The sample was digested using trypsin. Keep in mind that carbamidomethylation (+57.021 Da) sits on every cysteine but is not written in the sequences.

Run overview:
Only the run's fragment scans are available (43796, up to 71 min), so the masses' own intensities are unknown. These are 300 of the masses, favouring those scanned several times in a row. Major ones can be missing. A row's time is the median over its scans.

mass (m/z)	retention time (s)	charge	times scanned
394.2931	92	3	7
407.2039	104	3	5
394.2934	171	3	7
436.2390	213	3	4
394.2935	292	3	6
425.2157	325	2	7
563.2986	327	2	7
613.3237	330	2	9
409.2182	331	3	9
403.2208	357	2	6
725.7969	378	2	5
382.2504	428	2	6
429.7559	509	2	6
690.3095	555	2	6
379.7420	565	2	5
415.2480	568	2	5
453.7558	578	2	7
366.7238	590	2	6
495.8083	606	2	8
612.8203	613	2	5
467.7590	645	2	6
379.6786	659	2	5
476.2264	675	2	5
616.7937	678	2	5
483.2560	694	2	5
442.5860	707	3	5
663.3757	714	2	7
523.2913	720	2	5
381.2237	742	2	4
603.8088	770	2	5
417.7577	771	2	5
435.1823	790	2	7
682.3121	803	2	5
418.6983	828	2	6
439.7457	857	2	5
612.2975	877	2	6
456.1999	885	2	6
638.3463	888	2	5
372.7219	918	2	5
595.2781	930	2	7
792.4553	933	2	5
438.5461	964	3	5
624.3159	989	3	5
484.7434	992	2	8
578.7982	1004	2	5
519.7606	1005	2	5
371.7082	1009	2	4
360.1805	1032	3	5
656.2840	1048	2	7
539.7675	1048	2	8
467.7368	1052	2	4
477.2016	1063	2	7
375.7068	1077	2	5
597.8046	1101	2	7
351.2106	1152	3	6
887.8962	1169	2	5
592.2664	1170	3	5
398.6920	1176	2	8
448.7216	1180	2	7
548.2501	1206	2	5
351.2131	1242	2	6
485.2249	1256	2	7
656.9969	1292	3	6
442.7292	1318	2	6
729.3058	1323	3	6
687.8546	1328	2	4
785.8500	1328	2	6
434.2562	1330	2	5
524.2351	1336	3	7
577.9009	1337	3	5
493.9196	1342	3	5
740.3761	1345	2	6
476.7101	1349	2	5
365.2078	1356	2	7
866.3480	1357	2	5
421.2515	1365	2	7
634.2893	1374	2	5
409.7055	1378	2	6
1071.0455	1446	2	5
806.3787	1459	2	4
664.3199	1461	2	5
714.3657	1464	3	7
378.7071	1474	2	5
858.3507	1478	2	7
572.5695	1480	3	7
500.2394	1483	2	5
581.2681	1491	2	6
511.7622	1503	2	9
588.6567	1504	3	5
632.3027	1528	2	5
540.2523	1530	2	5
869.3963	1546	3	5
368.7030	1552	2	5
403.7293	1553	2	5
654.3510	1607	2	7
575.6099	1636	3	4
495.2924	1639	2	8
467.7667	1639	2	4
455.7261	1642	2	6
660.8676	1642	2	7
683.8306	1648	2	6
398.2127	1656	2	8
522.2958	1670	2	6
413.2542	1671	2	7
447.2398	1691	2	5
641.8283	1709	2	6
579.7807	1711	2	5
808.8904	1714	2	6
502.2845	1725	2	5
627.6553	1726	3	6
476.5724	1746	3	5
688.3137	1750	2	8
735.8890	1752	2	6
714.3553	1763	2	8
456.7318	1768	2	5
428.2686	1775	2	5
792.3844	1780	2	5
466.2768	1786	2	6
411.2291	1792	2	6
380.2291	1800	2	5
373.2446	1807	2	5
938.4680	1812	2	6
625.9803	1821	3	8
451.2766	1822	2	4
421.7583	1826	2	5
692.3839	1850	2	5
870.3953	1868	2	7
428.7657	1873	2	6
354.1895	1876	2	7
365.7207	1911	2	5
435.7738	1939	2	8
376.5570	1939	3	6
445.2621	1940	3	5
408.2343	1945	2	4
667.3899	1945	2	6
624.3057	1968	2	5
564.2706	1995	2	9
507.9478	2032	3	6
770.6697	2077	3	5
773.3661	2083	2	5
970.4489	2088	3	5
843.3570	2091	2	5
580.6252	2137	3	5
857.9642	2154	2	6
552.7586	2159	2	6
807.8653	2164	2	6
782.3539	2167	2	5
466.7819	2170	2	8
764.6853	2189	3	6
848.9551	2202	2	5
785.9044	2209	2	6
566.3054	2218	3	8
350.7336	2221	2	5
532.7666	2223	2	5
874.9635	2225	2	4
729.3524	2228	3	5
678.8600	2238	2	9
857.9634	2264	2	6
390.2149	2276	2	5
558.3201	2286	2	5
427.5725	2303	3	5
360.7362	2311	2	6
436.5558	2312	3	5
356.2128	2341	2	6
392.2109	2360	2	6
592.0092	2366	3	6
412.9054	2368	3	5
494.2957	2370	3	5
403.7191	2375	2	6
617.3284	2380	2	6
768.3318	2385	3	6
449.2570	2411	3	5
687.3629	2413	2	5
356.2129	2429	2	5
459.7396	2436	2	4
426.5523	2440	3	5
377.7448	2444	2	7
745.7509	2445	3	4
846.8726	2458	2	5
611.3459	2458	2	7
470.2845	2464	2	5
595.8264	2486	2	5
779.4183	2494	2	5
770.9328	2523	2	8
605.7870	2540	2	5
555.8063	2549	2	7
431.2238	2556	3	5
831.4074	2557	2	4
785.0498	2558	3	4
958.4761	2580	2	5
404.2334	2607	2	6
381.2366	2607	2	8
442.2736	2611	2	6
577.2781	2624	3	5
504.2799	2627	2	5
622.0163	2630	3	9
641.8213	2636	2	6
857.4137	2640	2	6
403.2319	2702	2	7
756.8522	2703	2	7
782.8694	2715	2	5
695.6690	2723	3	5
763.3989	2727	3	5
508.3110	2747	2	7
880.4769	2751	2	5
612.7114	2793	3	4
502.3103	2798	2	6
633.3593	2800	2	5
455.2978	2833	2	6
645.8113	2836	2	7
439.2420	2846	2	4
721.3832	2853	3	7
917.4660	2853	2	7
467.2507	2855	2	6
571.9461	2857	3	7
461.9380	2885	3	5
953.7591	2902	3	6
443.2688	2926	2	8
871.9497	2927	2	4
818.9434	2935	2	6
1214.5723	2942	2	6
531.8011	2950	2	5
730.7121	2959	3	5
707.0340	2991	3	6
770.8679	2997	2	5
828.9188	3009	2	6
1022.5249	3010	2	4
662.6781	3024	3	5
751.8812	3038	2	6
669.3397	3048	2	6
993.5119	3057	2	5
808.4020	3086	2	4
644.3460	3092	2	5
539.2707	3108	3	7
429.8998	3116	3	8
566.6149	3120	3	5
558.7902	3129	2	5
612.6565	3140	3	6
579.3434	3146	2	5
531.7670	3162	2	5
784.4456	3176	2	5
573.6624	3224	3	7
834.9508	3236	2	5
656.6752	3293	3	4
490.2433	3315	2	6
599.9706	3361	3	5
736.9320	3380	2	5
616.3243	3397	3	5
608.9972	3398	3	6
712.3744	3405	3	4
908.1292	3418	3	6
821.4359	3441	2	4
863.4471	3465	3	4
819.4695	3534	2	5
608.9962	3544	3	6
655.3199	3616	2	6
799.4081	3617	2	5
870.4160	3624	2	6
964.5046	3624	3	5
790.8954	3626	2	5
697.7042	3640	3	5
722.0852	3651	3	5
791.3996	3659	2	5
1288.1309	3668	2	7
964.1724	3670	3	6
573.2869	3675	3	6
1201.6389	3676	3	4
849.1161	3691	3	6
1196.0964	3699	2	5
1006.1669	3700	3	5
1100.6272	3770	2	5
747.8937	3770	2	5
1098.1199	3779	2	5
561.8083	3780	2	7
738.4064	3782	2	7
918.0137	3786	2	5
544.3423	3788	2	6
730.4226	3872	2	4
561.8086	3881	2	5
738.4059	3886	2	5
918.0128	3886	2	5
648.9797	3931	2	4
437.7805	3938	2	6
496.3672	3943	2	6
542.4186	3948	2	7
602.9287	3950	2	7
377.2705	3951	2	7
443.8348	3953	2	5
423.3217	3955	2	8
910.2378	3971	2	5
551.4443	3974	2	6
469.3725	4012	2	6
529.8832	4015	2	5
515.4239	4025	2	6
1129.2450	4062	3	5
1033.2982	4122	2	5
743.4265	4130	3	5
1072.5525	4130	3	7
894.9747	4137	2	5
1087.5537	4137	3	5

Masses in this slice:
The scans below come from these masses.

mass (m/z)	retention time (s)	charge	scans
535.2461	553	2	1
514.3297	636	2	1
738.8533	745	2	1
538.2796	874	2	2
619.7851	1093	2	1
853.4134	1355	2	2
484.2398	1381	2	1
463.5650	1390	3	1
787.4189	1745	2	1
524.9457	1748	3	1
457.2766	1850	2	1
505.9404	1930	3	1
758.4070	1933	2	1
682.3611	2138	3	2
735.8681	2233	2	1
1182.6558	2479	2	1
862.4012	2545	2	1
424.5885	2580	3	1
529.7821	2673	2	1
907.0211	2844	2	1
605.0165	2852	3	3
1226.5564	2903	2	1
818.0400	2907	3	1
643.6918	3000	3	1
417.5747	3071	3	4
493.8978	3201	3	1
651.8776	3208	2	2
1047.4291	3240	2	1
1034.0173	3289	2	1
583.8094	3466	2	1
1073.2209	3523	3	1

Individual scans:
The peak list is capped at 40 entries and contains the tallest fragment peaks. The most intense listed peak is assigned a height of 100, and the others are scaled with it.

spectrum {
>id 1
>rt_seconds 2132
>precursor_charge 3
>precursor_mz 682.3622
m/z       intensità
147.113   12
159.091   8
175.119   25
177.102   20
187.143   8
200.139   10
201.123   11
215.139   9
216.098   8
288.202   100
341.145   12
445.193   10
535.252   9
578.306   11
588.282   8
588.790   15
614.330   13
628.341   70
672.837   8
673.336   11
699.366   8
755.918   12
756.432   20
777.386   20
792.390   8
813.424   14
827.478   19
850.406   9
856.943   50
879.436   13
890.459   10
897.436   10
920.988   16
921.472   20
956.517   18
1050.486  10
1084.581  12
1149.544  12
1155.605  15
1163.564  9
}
Peaks accounted for: 175.119 y1 +R | 288.202 y2 +I | 628.341 y5 +PQD | 756.432 y6 +K | 827.478 y7 +A | 956.517 y8 +E | 1084.581 y9 +Q | 1155.605 y10 +A | 578.306 y10(2+) | 699.366 y12(2+) +EI | 755.918 y13(2+) +I | 813.424 y14(2+) +D | 856.943 y15(2+) +S | 920.988 y16(2+) +K | 614.330 y16(3+) | 535.252 b5 | 777.386 b7 +IE | 890.459 b8 +I | 879.436 b16(2+) | 177.102 a2 | 200.139 int. AK | 341.145 int. PQD | 445.193 int. SDIE
Candidates:
1. GFKSDIEIAQEAKPQDIR, 99%

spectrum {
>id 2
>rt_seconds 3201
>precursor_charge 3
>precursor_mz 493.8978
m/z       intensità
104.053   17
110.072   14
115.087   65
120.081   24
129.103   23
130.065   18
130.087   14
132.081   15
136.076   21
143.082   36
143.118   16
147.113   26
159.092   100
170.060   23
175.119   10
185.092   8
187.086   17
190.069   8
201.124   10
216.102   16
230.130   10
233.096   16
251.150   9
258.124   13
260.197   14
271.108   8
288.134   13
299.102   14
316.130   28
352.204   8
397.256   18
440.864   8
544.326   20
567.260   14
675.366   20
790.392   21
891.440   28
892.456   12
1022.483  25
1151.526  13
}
Peaks accounted for: 147.113 y1 +K | 260.197 y2 +L | 397.256 y3 +H | 544.326 y4 +F | 675.366 y5 +M | 790.392 y6 +D | 891.440 y7 +T | 1022.483 y8 +M | 1151.526 y9 +E | 143.082 b2 +AA | 129.103 y1-H2O | 130.087 y1-NH3 | 567.260 y9-H2O(2+) | 115.087 a2 | 230.130 int. AW-CO | 233.096 int. MT | 251.150 int. HL | 258.124 int. AW | 288.134 int. WE-CO | 316.130 int. WE | 104.053 imm M | 110.072 imm H | 120.081 imm F | 159.092 imm W
Candidates:
1. AAWEMTDMFHLK, 99%

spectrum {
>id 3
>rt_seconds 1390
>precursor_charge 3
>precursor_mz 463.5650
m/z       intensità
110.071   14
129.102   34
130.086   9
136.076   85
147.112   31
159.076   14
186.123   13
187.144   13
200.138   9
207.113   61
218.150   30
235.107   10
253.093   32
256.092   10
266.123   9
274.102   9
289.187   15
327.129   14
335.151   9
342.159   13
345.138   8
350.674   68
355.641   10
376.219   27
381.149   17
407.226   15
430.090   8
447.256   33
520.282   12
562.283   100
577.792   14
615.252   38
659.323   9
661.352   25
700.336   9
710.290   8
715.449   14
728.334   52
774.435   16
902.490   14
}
Peaks accounted for: 147.112 y1 +K | 218.150 y2 +A | 289.187 y3 +A | 376.219 y4 +S | 447.256 y5 +A | 562.283 y6 +D | 661.352 y7 +V | 774.435 y8 +L | 902.490 y9 +Q | 520.282 y10(2+) +H | 577.792 y11(2+) +D | 659.323 y12(2+) +Y | 235.107 b2 +AY | 615.252 b5 +DHQ | 728.334 b6 +L | 129.102 y1-H2O | 130.086 y1-NH3 | 200.138 y2-H2O | 207.113 a2 | 700.336 a6 | 159.076 int. AS | 253.093 int. DH | 256.092 int. DAS-H2O | 266.123 int. HQ | 274.102 int. DAS | 345.138 int. DASA | 381.149 int. DHQ | 110.071 imm H | 136.076 imm Y
Candidates:
1. AYDHQLVDASAAK, 99%

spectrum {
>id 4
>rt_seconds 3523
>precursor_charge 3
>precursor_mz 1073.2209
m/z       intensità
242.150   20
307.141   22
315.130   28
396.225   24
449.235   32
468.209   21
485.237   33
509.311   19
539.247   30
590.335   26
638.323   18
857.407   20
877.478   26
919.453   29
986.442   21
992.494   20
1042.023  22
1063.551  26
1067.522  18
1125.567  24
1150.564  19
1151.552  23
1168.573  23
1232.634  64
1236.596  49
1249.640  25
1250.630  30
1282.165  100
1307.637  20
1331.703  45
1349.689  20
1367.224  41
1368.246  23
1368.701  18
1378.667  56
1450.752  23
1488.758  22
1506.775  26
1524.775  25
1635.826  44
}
Peaks accounted for: 449.235 y4 | 877.478 y8 | 992.494 y9 +D | 1378.667 y13 | 1506.775 y14 +K | 1125.567 y21(2+) | 1232.634 y23(2+) +TL | 1282.165 y24(2+) +V | 1331.703 y25(2+) +V | 1367.224 y26(2+) +A | 1488.758 y28(2+) +NE | 242.150 b3 +AVA | 485.237 b5 +NE | 468.209 b5-NH3 | 539.247 b6-NH3 | 638.323 b7-NH3 | 1450.752 b15-NH3 | 315.130 int. ANE
Candidates:
1. AVANEAVVTLDLAEAMLKGDTIDDSLITNSK, 90%

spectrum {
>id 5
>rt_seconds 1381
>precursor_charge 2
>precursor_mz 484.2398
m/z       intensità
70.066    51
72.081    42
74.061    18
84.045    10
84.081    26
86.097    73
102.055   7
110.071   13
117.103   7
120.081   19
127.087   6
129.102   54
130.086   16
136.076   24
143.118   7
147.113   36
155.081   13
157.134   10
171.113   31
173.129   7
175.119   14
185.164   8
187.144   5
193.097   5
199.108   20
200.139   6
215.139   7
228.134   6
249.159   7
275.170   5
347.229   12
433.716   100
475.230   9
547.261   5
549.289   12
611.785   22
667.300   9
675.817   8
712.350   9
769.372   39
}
Peaks accounted for: 147.113 y1 +K | 347.229 y3 +SL | 549.289 y5 +SD | 712.350 y6 +Y | 769.372 y7 +G | 433.716 y8(2+) +P | 199.108 b2 +TP | 129.102 y1-H2O | 130.086 y1-NH3 | 74.061 a1 | 171.113 a2 | 228.134 a3 | 475.230 parent-H2O(2+) | 127.087 int. PG-CO | 155.081 int. PG | 70.066 imm P | 84.081 imm K-NH3 | 86.097 imm L/I | 136.076 imm Y
Candidates:
1. TPGYSDSLK, 99%

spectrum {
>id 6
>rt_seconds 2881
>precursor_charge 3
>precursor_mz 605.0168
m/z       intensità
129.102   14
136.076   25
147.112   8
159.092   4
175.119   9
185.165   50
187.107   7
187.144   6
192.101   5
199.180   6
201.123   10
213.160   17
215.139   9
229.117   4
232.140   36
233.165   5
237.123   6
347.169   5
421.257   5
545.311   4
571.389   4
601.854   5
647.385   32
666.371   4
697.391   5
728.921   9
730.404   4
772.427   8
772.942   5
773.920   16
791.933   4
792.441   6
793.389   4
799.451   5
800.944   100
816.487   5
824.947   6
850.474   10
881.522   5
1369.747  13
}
Peaks accounted for: 175.119 y1 +R | 232.140 y2 +G | 347.169 y3 +D | 647.385 y12(2+) | 728.921 y13(2+) +Y | 772.427 y14(2+) +S | 800.944 y15(2+) +G | 850.474 y16(2+) +V | 213.160 b2 +LV | 791.933 y15-H2O(2+) | 185.165 a2 | 187.144 int. TI-CO | 201.123 int. ID-CO | 215.139 int. TI | 229.117 int. ID | 136.076 imm Y | 792.441 y15-H2O(2+)+i
Candidates:
1. LVGSYPVIGIRPTIDGR, 99%

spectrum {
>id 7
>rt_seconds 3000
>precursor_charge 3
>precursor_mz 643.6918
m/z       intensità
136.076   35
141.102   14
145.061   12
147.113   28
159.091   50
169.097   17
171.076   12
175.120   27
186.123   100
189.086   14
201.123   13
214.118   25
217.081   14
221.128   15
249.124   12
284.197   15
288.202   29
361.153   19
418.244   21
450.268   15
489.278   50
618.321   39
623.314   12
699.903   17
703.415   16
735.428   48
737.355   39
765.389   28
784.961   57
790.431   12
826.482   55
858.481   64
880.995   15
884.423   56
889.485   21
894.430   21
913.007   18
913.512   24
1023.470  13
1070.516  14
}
Peaks accounted for: 147.113 y1 +K | 450.268 y4 +FGV | 703.415 y7 +GPV | 699.903 y13(2+) | 735.428 y14(2+) +A | 784.961 y15(2+) +V | 858.481 y16(2+) +M[Oxidation] | 214.118 b2 +NV | 361.153 b3 +M[Oxidation] | 826.482 y16-CH4SO(2+) | 186.123 a2 | 284.197 int. VAL
Candidates:
1. NVM[Oxidation]VALREPSLGPVFGVK, 90%

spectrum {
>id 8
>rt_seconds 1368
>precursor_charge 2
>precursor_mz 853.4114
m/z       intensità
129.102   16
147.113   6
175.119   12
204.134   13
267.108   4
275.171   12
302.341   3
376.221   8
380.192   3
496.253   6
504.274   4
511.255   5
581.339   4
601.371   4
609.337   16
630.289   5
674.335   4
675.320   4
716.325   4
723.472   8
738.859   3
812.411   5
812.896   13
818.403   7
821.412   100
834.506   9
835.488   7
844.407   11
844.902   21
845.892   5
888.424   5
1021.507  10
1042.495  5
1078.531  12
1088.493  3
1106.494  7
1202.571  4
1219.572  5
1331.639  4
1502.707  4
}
Peaks accounted for: 147.113 y1 +K | 204.134 y2 +G | 275.171 y3 +A | 376.221 y4 +T | 504.274 y6 +GA | 818.403 y9 +AEN | 675.320 y13(2+) | 888.424 b7 | 1088.493 b9 +AE | 1202.571 b10 +N | 630.289 b11(2+) +G | 716.325 b13(2+) +AT | 1502.707 b14 +A | 129.102 y1-H2O | 1331.639 y13-H2O | 821.412 parent-CH4SO(2+) | 844.407 parent-H2O(2+) | 844.902 parent-NH3(2+)
Candidates:
1. NLEM[Oxidation]RVEAENGATAGK, 99%

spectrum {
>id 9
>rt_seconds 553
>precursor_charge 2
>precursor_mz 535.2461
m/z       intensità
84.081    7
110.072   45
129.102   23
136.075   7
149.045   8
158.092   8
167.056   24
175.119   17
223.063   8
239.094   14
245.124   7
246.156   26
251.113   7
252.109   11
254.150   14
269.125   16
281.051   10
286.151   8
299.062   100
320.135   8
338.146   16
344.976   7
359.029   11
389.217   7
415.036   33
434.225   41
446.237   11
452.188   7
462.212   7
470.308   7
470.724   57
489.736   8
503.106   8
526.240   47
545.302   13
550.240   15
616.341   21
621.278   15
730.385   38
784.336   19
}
Peaks accounted for: 175.119 y1 +R | 550.240 y5 | 621.278 y6 +A | 784.336 y7 +Y | 470.724 y8(2+) +R | 286.151 b2 +ER | 158.092 y1-NH3 | 245.124 y2-NH3 | 462.212 y8-NH3(2+) | 269.125 b2-NH3 | 526.240 parent-H2O(2+) | 136.075 imm Y
Candidates:
1. ERYAGACSR, 99%

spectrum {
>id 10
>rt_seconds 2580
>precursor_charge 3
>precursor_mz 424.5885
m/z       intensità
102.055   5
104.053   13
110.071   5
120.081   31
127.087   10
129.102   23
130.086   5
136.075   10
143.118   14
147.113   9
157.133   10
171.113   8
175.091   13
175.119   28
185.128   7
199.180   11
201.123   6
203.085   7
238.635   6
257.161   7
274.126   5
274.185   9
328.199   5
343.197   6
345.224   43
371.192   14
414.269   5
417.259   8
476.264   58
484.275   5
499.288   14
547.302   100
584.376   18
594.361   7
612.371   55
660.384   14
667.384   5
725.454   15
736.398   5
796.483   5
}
Peaks accounted for: 175.119 y1 +R | 274.185 y2 +V | 345.224 y3 +A | 476.264 y4 +M | 238.635 y4(2+) | 547.302 y5 +A | 660.384 y6 +I | 499.288 b5 | 612.371 b6 +L | 725.454 b7 +I | 257.161 y2-NH3 | 328.199 y3-NH3 | 594.361 b6-H2O | 584.376 a6 | 143.118 int. GL-CO | 157.133 int. IA-CO | 171.113 int. GL | 175.091 int. AM-CO | 185.128 int. IA | 203.085 int. AM | 371.192 int. IAEG | 102.055 imm E | 104.053 imm M
Candidates:
1. KIAEGLIAMAVR, 99%

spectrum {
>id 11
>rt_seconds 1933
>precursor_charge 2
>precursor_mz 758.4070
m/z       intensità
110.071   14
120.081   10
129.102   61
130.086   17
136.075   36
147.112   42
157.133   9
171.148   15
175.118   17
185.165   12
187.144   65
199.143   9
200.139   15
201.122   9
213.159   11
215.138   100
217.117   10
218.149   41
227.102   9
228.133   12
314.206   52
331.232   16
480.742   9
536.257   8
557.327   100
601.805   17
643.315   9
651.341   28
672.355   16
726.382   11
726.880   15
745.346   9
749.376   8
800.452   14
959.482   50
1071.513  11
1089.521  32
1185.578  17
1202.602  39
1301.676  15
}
Peaks accounted for: -
Candidates: unassigned

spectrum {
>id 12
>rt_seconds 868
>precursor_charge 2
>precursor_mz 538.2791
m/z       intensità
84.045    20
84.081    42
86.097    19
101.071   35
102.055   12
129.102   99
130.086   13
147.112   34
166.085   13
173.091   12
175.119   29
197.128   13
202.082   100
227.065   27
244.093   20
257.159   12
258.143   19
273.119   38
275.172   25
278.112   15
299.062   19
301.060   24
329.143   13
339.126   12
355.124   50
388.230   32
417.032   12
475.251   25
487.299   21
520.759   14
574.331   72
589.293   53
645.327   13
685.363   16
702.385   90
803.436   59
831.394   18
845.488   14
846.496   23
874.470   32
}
Peaks accounted for: 175.119 y1 +R | 388.230 y4 +AAA | 487.299 y5 +V | 574.331 y6 +S | 702.385 y7 +Q | 803.436 y8 +T | 874.470 y9 +A | 202.082 b2 +SN | 273.119 b3 +A | 685.363 y7-NH3 | 173.091 int. AT | 258.143 int. SVA | 84.045 imm Q-NH3 | 101.071 imm Q
Candidates:
1. SNATQSVAAAR, 99%

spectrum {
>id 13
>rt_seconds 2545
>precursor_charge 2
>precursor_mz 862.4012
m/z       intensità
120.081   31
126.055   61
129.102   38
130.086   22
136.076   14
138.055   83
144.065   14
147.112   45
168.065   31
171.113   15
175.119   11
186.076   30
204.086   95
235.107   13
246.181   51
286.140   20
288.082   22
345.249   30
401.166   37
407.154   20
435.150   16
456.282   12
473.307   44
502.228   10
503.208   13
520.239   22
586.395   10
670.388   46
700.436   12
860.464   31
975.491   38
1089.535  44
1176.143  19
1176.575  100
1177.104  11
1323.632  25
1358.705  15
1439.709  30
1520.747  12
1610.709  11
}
Peaks accounted for: 147.112 y1 +K | 246.181 y2 +V | 345.249 y3 +V | 473.307 y4 +Q | 586.395 y5 +I | 700.436 y6 +N | 860.464 y7 +C | 975.491 y8 +D | 1089.535 y9 +N | 1176.575 y10 +S | 1323.632 y11 +F | 1610.709 y14 +GDD | 171.113 b2 +IG | 286.140 b3 +D | 401.166 b4 +D | 129.102 y1-H2O | 130.086 y1-NH3 | 456.282 y4-NH3 | 235.107 int. FS | 288.082 int. GDD | 435.150 int. GDDF | 120.081 imm F
Candidates:
1. IGDDFSNDCNIQVVK, 99%

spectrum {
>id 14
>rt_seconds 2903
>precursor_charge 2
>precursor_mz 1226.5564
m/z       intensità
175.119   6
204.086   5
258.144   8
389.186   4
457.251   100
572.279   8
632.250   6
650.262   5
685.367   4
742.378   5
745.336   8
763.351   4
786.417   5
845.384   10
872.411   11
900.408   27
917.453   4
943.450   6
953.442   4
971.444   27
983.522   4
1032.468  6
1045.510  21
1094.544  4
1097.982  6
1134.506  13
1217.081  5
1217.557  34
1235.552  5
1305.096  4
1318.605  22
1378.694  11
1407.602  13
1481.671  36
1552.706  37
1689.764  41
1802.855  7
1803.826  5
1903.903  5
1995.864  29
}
Peaks accounted for: 175.119 y1 +R | 457.251 y4 +GPQ | 572.279 y5 +D | 685.367 y6 +L | 786.417 y7 +T | 917.453 y8 +M | 1045.510 y9 +Q | 1217.557 y11 +GD | 1318.605 y12 +T | 1481.671 y13 +Y | 1552.706 y14 +A | 1689.764 y15 +H | 845.384 y15(2+) | 1802.855 y16 +I | 1903.903 y17 +T | 1032.468 y18(2+) +C | 1097.982 y19(2+) +M | 258.144 b3 +SGI | 389.186 b4 +M | 650.262 b6 +CT | 763.351 b7 +I | 900.408 b8 +H | 971.444 b9 +A | 1134.506 b10 +Y | 1235.552 b11 +T | 1407.602 b13 +GD | 1995.864 b18 | 943.450 y17-H2O(2+) | 632.250 b6-H2O | 745.336 b7-H2O | 953.442 b9-H2O | 872.411 a8
Candidates:
1. SGIMCTIHAYTGDQMTLDGPQR, 99%

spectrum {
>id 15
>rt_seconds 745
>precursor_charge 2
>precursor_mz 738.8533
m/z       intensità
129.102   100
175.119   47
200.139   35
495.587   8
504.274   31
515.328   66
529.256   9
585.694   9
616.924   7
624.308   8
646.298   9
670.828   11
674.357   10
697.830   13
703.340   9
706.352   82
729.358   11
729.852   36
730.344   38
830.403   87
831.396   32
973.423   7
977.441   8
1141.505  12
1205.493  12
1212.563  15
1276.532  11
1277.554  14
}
Peaks accounted for: 175.119 y1 +R | 504.274 y4 +TID | 830.403 y7 +PND | 977.441 y8 +M[Oxidation] | 200.139 b2 +AK | 646.298 b6 | 1212.563 y11-CH4SO | 706.352 parent-CH4SO(2+)
Candidates:
1. AKANNM[Oxidation]PNDTIDR selected as M+1, 80%
2. something unlisted, 20%

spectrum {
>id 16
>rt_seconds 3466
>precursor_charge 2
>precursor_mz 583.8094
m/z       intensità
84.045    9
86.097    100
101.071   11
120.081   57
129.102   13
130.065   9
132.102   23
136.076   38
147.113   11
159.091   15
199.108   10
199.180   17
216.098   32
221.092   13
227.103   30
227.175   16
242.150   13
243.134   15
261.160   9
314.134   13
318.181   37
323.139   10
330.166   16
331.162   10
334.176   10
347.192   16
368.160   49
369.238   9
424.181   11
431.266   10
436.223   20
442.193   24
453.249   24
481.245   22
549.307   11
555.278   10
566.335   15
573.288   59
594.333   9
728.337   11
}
Peaks accounted for: 132.102 y1 +I | 347.192 y3 +SQ | 573.288 y5 +PE | 221.092 b2 +YG | 368.160 b3 +F | 481.245 b4 +L | 594.333 b5 +L | 242.150 y2-H2O | 243.134 y2-NH3 | 330.166 y3-NH3 | 555.278 y5-H2O | 453.249 a4 | 566.335 a5 | 199.108 int. PE-CO | 199.180 int. LL-CO | 216.098 int. SQ | 227.103 int. PE | 227.175 int. LL | 261.160 int. FL | 314.134 int. PES | 318.181 int. GFL | 431.266 int. GFLL | 442.193 int. PESQ | 84.045 imm E-H2O | 86.097 imm L/I | 101.071 imm Q | 120.081 imm F | 136.076 imm Y
Candidates:
1. YGFLLPESQI, 99%

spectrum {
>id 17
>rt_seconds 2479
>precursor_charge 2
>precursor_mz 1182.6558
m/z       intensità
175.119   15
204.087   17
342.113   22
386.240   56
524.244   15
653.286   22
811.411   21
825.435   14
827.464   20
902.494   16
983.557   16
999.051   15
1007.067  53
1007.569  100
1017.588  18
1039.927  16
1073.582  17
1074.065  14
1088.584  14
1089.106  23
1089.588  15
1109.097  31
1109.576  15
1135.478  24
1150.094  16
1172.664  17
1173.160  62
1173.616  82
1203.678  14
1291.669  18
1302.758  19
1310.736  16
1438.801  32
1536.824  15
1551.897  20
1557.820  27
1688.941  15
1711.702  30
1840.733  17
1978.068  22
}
Peaks accounted for: 386.240 y4 | 827.464 y9 | 983.557 y10 +R | 1438.801 y14 | 1551.897 y15 +I | 1688.941 y16 +H | 1007.067 y19(2+) +PIN | 1088.584 y20(2+) +Y | 811.411 b7 | 1007.569 y19(2+)+i
Candidates:
1. VSYPINHIENIVRPVSSAPAAK selected as M+2, 80%
2. VSYPIN[Deamidated]HIENIVRPVSSAPAAK selected as M+1, 5%

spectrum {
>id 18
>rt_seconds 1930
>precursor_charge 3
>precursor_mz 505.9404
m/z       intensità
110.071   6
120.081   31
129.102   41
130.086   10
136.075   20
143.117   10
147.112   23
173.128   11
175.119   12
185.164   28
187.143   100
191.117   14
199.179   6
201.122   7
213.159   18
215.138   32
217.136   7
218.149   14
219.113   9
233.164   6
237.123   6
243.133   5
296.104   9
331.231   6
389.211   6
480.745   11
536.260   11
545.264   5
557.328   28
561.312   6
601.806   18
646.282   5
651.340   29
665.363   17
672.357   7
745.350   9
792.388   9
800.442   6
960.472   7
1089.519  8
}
Peaks accounted for: -
Candidates: not identified

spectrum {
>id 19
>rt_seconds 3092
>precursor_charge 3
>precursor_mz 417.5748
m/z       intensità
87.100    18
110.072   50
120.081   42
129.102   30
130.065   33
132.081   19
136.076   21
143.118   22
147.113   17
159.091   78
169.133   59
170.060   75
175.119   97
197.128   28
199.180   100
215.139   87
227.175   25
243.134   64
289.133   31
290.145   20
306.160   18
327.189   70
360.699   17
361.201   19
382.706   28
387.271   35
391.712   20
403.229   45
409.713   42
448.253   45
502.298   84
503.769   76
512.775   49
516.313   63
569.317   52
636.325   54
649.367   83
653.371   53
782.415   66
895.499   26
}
Peaks accounted for: -
Candidates: not identified

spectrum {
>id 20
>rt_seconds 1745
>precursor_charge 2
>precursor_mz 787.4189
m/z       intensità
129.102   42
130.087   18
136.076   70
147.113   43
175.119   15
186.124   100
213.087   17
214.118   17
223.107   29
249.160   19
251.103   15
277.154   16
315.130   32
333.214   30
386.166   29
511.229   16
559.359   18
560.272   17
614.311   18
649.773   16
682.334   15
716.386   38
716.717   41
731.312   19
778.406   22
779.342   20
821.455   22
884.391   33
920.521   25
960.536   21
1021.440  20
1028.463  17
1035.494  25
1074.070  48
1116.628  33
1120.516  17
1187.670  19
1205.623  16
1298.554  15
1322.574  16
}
Peaks accounted for: 147.113 y1 +K | 333.214 y3 +SV | 960.536 y9 | 1116.628 y11 +GV | 1187.670 y12 +A | 315.130 b3 +DAQ | 386.166 b4 +A | 1028.463 b11 | 129.102 y1-H2O | 130.087 y1-NH3 | 778.406 parent-NH3(2+)
Candidates:
1. DAQAAGVKDGDIVSVK selected as M+1, 90%

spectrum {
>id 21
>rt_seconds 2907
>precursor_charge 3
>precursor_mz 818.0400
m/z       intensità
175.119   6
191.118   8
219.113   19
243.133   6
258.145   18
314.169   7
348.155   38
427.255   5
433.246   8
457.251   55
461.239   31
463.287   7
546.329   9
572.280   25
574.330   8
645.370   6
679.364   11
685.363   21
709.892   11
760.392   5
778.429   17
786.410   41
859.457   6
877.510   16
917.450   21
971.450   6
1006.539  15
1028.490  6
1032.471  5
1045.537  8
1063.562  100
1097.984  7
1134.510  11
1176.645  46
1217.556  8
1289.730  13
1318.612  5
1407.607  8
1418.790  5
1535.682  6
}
The same neutral mass as scan 14, in a different charge state and at about the same time. The peaks in common include scan 14's y5, y6, y7, y8, y11, y12, y18(2+) and y19(2+).
Peaks accounted for: 175.119 y1 +R | 457.251 y4 +GPQ | 572.280 y5 +D | 685.363 y6 +L | 786.410 y7 +T | 917.450 y8 +M | 1217.556 y11 +GDQ | 1318.612 y12 +T | 1032.471 y18(2+) | 1097.984 y19(2+) +M | 258.145 b3 +SGI | 971.450 b9 | 1134.510 b10 +Y | 1407.607 b13 +TGD | 1028.490 y9-NH3
Candidates:
1. SGIMCTIHAYTGDQMTLDGPQR, 99%
Probable second peptide in the scan: FAELLGEVVTDSTKK [z=2] - 219.113 b2 | 348.155 b3 | 461.239 b4 | 463.287 y4 | 679.364 y6 | 760.392 b7 | 778.429 y7 | 859.457 b8 | 1006.539 y9 | 1063.562 y10 | 1176.645 y11 | 1289.730 y12

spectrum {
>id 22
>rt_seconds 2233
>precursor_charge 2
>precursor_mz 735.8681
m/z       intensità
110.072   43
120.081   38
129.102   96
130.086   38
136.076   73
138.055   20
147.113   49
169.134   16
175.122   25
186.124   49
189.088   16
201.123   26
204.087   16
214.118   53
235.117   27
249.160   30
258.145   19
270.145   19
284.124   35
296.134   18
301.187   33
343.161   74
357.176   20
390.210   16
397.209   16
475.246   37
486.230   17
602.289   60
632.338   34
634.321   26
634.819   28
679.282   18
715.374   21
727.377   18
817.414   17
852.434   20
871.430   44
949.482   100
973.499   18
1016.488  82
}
Peaks accounted for: 175.122 y1 +R | 390.210 y3 +NT | 602.289 y5 +PD | 715.374 y6 +L | 852.434 y7 +H | 949.482 y8 +P | 475.246 y8(2+) | 189.088 b2 +ST | 270.145 b3-H2O | 357.176 b4-H2O | 110.072 imm H | 120.081 imm F
Candidates:
1. STVSFPHLPDNTR, 99%

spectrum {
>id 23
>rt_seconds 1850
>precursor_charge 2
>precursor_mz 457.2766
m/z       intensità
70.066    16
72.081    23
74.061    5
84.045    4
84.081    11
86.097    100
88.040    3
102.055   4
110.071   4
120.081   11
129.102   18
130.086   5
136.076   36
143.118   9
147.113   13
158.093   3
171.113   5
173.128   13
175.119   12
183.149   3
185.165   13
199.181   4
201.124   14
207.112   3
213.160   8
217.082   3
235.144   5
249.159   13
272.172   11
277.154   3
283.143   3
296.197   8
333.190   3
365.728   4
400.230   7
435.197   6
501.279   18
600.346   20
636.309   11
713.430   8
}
Peaks accounted for: -
Candidates: unassigned

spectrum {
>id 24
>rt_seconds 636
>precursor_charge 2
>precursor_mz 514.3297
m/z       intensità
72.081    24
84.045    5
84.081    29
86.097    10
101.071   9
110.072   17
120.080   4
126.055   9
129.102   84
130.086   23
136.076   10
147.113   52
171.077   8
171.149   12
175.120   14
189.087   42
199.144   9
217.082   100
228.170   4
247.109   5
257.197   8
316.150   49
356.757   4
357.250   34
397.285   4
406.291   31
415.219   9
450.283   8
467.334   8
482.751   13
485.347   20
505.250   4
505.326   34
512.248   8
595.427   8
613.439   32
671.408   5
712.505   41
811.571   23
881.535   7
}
Peaks accounted for: 147.113 y1 +K | 357.250 y3 +PL | 485.347 y4 +K | 613.439 y5 +K | 712.505 y6 +V | 356.757 y6(2+) | 811.571 y7 +V | 406.291 y7(2+) | 217.082 b2 +SE | 316.150 b3 +V | 415.219 b4 +V | 671.408 b6 +KK | 129.102 y1-H2O | 130.086 y1-NH3 | 467.334 y4-H2O | 189.087 a2 | 505.326 parent-H2O(2+) | 171.149 int. VV-CO | 199.144 int. VV | 228.170 int. VK | 257.197 int. KK | 72.081 imm V | 84.045 imm E-H2O | 84.081 imm K-NH3 | 86.097 imm L/I
Candidates:
1. SEVVKKPLK, 99%

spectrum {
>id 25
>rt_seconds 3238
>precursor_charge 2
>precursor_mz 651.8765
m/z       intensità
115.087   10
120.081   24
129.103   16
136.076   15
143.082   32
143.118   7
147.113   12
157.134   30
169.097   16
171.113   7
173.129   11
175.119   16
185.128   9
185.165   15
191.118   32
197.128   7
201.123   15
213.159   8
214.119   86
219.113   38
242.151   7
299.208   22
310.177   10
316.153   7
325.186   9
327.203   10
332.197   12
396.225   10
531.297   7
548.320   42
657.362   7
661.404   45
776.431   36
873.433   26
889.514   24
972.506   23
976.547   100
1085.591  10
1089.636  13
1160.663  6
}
Peaks accounted for: 175.119 y1 +R | 548.320 y4 +PLY | 661.404 y5 +I | 776.431 y6 +D | 889.514 y7 +L | 976.547 y8 +S | 1089.636 y9 +I | 1160.663 y10 +A | 143.082 b2 +AA | 214.119 b3 +A | 327.203 b4 +I | 531.297 y4-NH3 | 396.225 b5-H2O | 115.087 a2 | 299.208 a4 | 157.134 int. AI-CO | 173.129 int. IS-CO | 185.128 int. AI | 201.123 int. IS | 316.153 int. SLD | 136.076 imm Y
Candidates:
1. AAAISLDIPLYR, 99%

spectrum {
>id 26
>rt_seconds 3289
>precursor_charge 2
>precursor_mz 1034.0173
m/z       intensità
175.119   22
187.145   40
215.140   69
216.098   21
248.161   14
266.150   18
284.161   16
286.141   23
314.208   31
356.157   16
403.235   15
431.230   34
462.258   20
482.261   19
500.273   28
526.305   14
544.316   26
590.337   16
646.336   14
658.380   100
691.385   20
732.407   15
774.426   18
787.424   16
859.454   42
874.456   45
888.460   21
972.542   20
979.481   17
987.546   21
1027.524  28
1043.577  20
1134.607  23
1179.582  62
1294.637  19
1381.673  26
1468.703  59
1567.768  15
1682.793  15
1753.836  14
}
Peaks accounted for: -
Candidates: unknown

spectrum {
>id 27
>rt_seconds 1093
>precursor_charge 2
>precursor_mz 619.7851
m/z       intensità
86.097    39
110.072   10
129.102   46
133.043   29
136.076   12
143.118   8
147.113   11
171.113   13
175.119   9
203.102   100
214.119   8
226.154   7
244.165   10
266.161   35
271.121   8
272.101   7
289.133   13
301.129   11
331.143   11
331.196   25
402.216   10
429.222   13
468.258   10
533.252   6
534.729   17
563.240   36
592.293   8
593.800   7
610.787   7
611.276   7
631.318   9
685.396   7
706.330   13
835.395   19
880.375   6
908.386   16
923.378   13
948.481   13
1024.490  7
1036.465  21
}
Peaks accounted for: 203.102 y2 +PS | 331.196 y3 +K | 468.258 y4 +H | 631.318 y5 +Y | 534.729 y8(2+) +CNY | 563.240 y9(2+) +G | 171.113 b2 +LG | 331.143 b3 +C | 1036.465 b8 | 143.118 a2 | 610.787 parent-H2O(2+) | 611.276 parent-NH3(2+) | 226.154 int. KP | 266.161 int. HK | 301.129 int. YH | 429.222 int. YHK | 86.097 imm L/I | 110.072 imm H | 133.043 imm C(cam) | 136.076 imm Y
Candidates:
1. LGCNYYHKPS, 99%

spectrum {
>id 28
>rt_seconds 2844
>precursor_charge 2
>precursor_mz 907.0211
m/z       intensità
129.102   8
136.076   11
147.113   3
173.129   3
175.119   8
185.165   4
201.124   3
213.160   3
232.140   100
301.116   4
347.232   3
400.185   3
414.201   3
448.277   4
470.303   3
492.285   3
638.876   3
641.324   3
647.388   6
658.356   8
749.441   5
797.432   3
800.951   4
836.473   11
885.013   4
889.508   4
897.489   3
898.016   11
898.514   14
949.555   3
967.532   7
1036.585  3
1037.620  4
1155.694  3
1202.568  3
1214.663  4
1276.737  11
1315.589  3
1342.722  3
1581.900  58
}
Same neutral mass as scan 6, in a different charge state. Recurring here: that scan's b2, y1, y2, y12(2+) and y15(2+).
Peaks accounted for: 175.119 y1 +R | 232.140 y2 +G | 658.356 y6 | 647.388 y12(2+) | 800.951 y15(2+) +GSY | 213.160 b2 +LV | 1155.694 b11 | 1581.900 b15 | 641.324 y6-NH3 | 797.432 y7-NH3 | 967.532 y9-NH3 | 1276.737 y12-NH3 | 638.876 y12-NH3(2+) | 185.165 a2 | 898.016 parent-H2O(2+) | 898.514 parent-NH3(2+) | 136.076 imm Y
Candidates:
1. LVGSYPVIGIRPTIDGR, 90%

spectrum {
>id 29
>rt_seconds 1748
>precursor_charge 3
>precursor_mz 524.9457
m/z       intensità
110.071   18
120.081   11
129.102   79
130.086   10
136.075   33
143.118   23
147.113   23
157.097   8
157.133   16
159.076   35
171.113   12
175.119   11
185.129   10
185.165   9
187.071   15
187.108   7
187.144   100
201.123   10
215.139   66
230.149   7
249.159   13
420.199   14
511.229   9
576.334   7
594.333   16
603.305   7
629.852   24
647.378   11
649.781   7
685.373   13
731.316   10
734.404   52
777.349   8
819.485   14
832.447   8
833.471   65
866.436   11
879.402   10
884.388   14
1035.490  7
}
Peaks accounted for: 147.113 y1 +K | 832.447 y8 | 594.333 y12(2+) | 629.852 y13(2+) +A | 187.071 b2 +DA | 129.102 y1-H2O | 130.086 y1-NH3 | 685.373 y14-NH3(2+) | 420.199 b9-NH3(2+) | 159.076 a2
Candidates:
1. DAQAAGVKDGDIVSVK, 90%

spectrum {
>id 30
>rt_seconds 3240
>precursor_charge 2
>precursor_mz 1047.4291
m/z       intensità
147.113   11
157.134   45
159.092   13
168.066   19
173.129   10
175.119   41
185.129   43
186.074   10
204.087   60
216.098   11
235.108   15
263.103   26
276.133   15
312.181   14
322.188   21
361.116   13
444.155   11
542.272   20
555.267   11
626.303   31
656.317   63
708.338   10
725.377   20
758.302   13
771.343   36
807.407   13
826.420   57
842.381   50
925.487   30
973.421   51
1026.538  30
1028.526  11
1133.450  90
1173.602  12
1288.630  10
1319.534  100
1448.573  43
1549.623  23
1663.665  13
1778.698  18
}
Peaks accounted for: 175.119 y1 +R | 322.188 y2 +F | 542.272 y4 +GY | 656.317 y5 +N | 771.343 y6 +D | 842.381 y7 +A | 973.421 y8 +M | 1133.450 y9 +C | 1319.534 y10 +W | 1448.573 y11 +E | 1549.623 y12 +T | 1663.665 y13 +N | 1778.698 y14 +D | 185.129 b2 +AI | 758.302 b7-NH3 | 157.134 a2 | 216.098 int. NT | 361.116 int. MDN | 159.092 imm W
Candidates:
1. AIMDNTEWCMADNGYFR, 99%

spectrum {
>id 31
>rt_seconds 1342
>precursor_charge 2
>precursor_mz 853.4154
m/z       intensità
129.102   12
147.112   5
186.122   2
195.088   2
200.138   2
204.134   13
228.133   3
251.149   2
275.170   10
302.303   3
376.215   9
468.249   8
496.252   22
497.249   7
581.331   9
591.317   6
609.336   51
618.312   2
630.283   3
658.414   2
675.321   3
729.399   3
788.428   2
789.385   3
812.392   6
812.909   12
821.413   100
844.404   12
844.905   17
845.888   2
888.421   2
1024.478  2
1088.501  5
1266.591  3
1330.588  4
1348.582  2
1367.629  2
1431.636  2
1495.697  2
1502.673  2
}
Same precursor as scan 8 and at about the same time. Recurring here: scan 8's b7, b9, b11(2+), y1, y2, y3, y4 and y13(2+).
Peaks accounted for: 147.112 y1 +K | 204.134 y2 +G | 275.170 y3 +A | 376.215 y4 +T | 618.312 y7 +NGA | 675.321 y13(2+) | 228.133 b2 +NL | 888.421 b7 | 1088.501 b9 +AE | 630.283 b11(2+) +NG | 1330.588 b12 +A | 1431.636 b13 +T | 1502.673 b14 +A | 129.102 y1-H2O | 186.122 y2-H2O | 1266.591 b12-CH4SO | 1495.697 b15-CH4SO | 200.138 a2 | 844.404 parent-H2O(2+) | 844.905 parent-NH3(2+)
Candidates:
1. NLEM[Oxidation]RVEAENGATAGK, 99%

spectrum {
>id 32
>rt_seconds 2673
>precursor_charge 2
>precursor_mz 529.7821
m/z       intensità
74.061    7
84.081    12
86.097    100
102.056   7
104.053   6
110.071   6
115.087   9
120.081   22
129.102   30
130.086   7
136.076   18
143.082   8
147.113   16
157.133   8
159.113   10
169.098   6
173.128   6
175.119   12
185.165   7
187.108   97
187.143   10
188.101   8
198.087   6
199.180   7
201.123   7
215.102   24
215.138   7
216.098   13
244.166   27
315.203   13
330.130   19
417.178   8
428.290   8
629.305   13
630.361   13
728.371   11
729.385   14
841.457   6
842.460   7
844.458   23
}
Peaks accounted for: 147.113 y1 +K | 244.166 y2 +P | 315.203 y3 +A | 428.290 y4 +I | 630.361 y6 +AM | 844.458 y8 +DV | 215.102 b2 +DV | 330.130 b3 +D | 129.102 y1-H2O | 130.086 y1-NH3 | 187.108 a2 | 169.098 int. AP | 417.178 int. DVAM | 84.081 imm K-NH3 | 86.097 imm L/I | 104.053 imm M
Candidates:
1. DVDVAMIAPK, 99%

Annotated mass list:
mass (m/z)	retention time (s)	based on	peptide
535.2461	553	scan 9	ERYAGACSR
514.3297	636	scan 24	SEVVKKPLK
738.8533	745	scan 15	AKANNM[Oxidation]PNDTIDR selected as M+1 (uncertain)
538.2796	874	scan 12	SNATQSVAAAR
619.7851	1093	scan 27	LGCNYYHKPS
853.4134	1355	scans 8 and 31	NLEM[Oxidation]RVEAENGATAGK
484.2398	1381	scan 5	TPGYSDSLK
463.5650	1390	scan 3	AYDHQLVDASAAK
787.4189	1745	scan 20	DAQAAGVKDGDIVSVK selected as M+1
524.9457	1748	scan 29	DAQAAGVKDGDIVSVK
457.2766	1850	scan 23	unlabelled
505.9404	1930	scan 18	unlabelled
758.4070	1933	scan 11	unlabelled
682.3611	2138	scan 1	GFKSDIEIAQEAKPQDIR
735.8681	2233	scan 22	STVSFPHLPDNTR
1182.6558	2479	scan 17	VSYPINHIENIVRPVSSAPAAK selected as M+2 (uncertain)
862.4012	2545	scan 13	IGDDFSNDCNIQVVK
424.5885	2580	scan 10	KIAEGLIAMAVR
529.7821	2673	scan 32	DVDVAMIAPK
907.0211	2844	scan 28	LVGSYPVIGIRPTIDGR
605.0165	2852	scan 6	LVGSYPVIGIRPTIDGR
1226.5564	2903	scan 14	SGIMCTIHAYTGDQMTLDGPQR
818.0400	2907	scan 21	SGIMCTIHAYTGDQMTLDGPQR
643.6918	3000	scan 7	NVM[Oxidation]VALREPSLGPVFGVK
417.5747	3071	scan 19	unlabelled
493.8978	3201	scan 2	AAWEMTDMFHLK
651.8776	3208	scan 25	AAAISLDIPLYR
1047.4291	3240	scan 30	AIMDNTEWCMADNGYFR
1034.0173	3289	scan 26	unlabelled
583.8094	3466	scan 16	YGFLLPESQI
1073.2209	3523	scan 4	AVANEAVVTLDLAEAMLKGDTIDDSLITNSK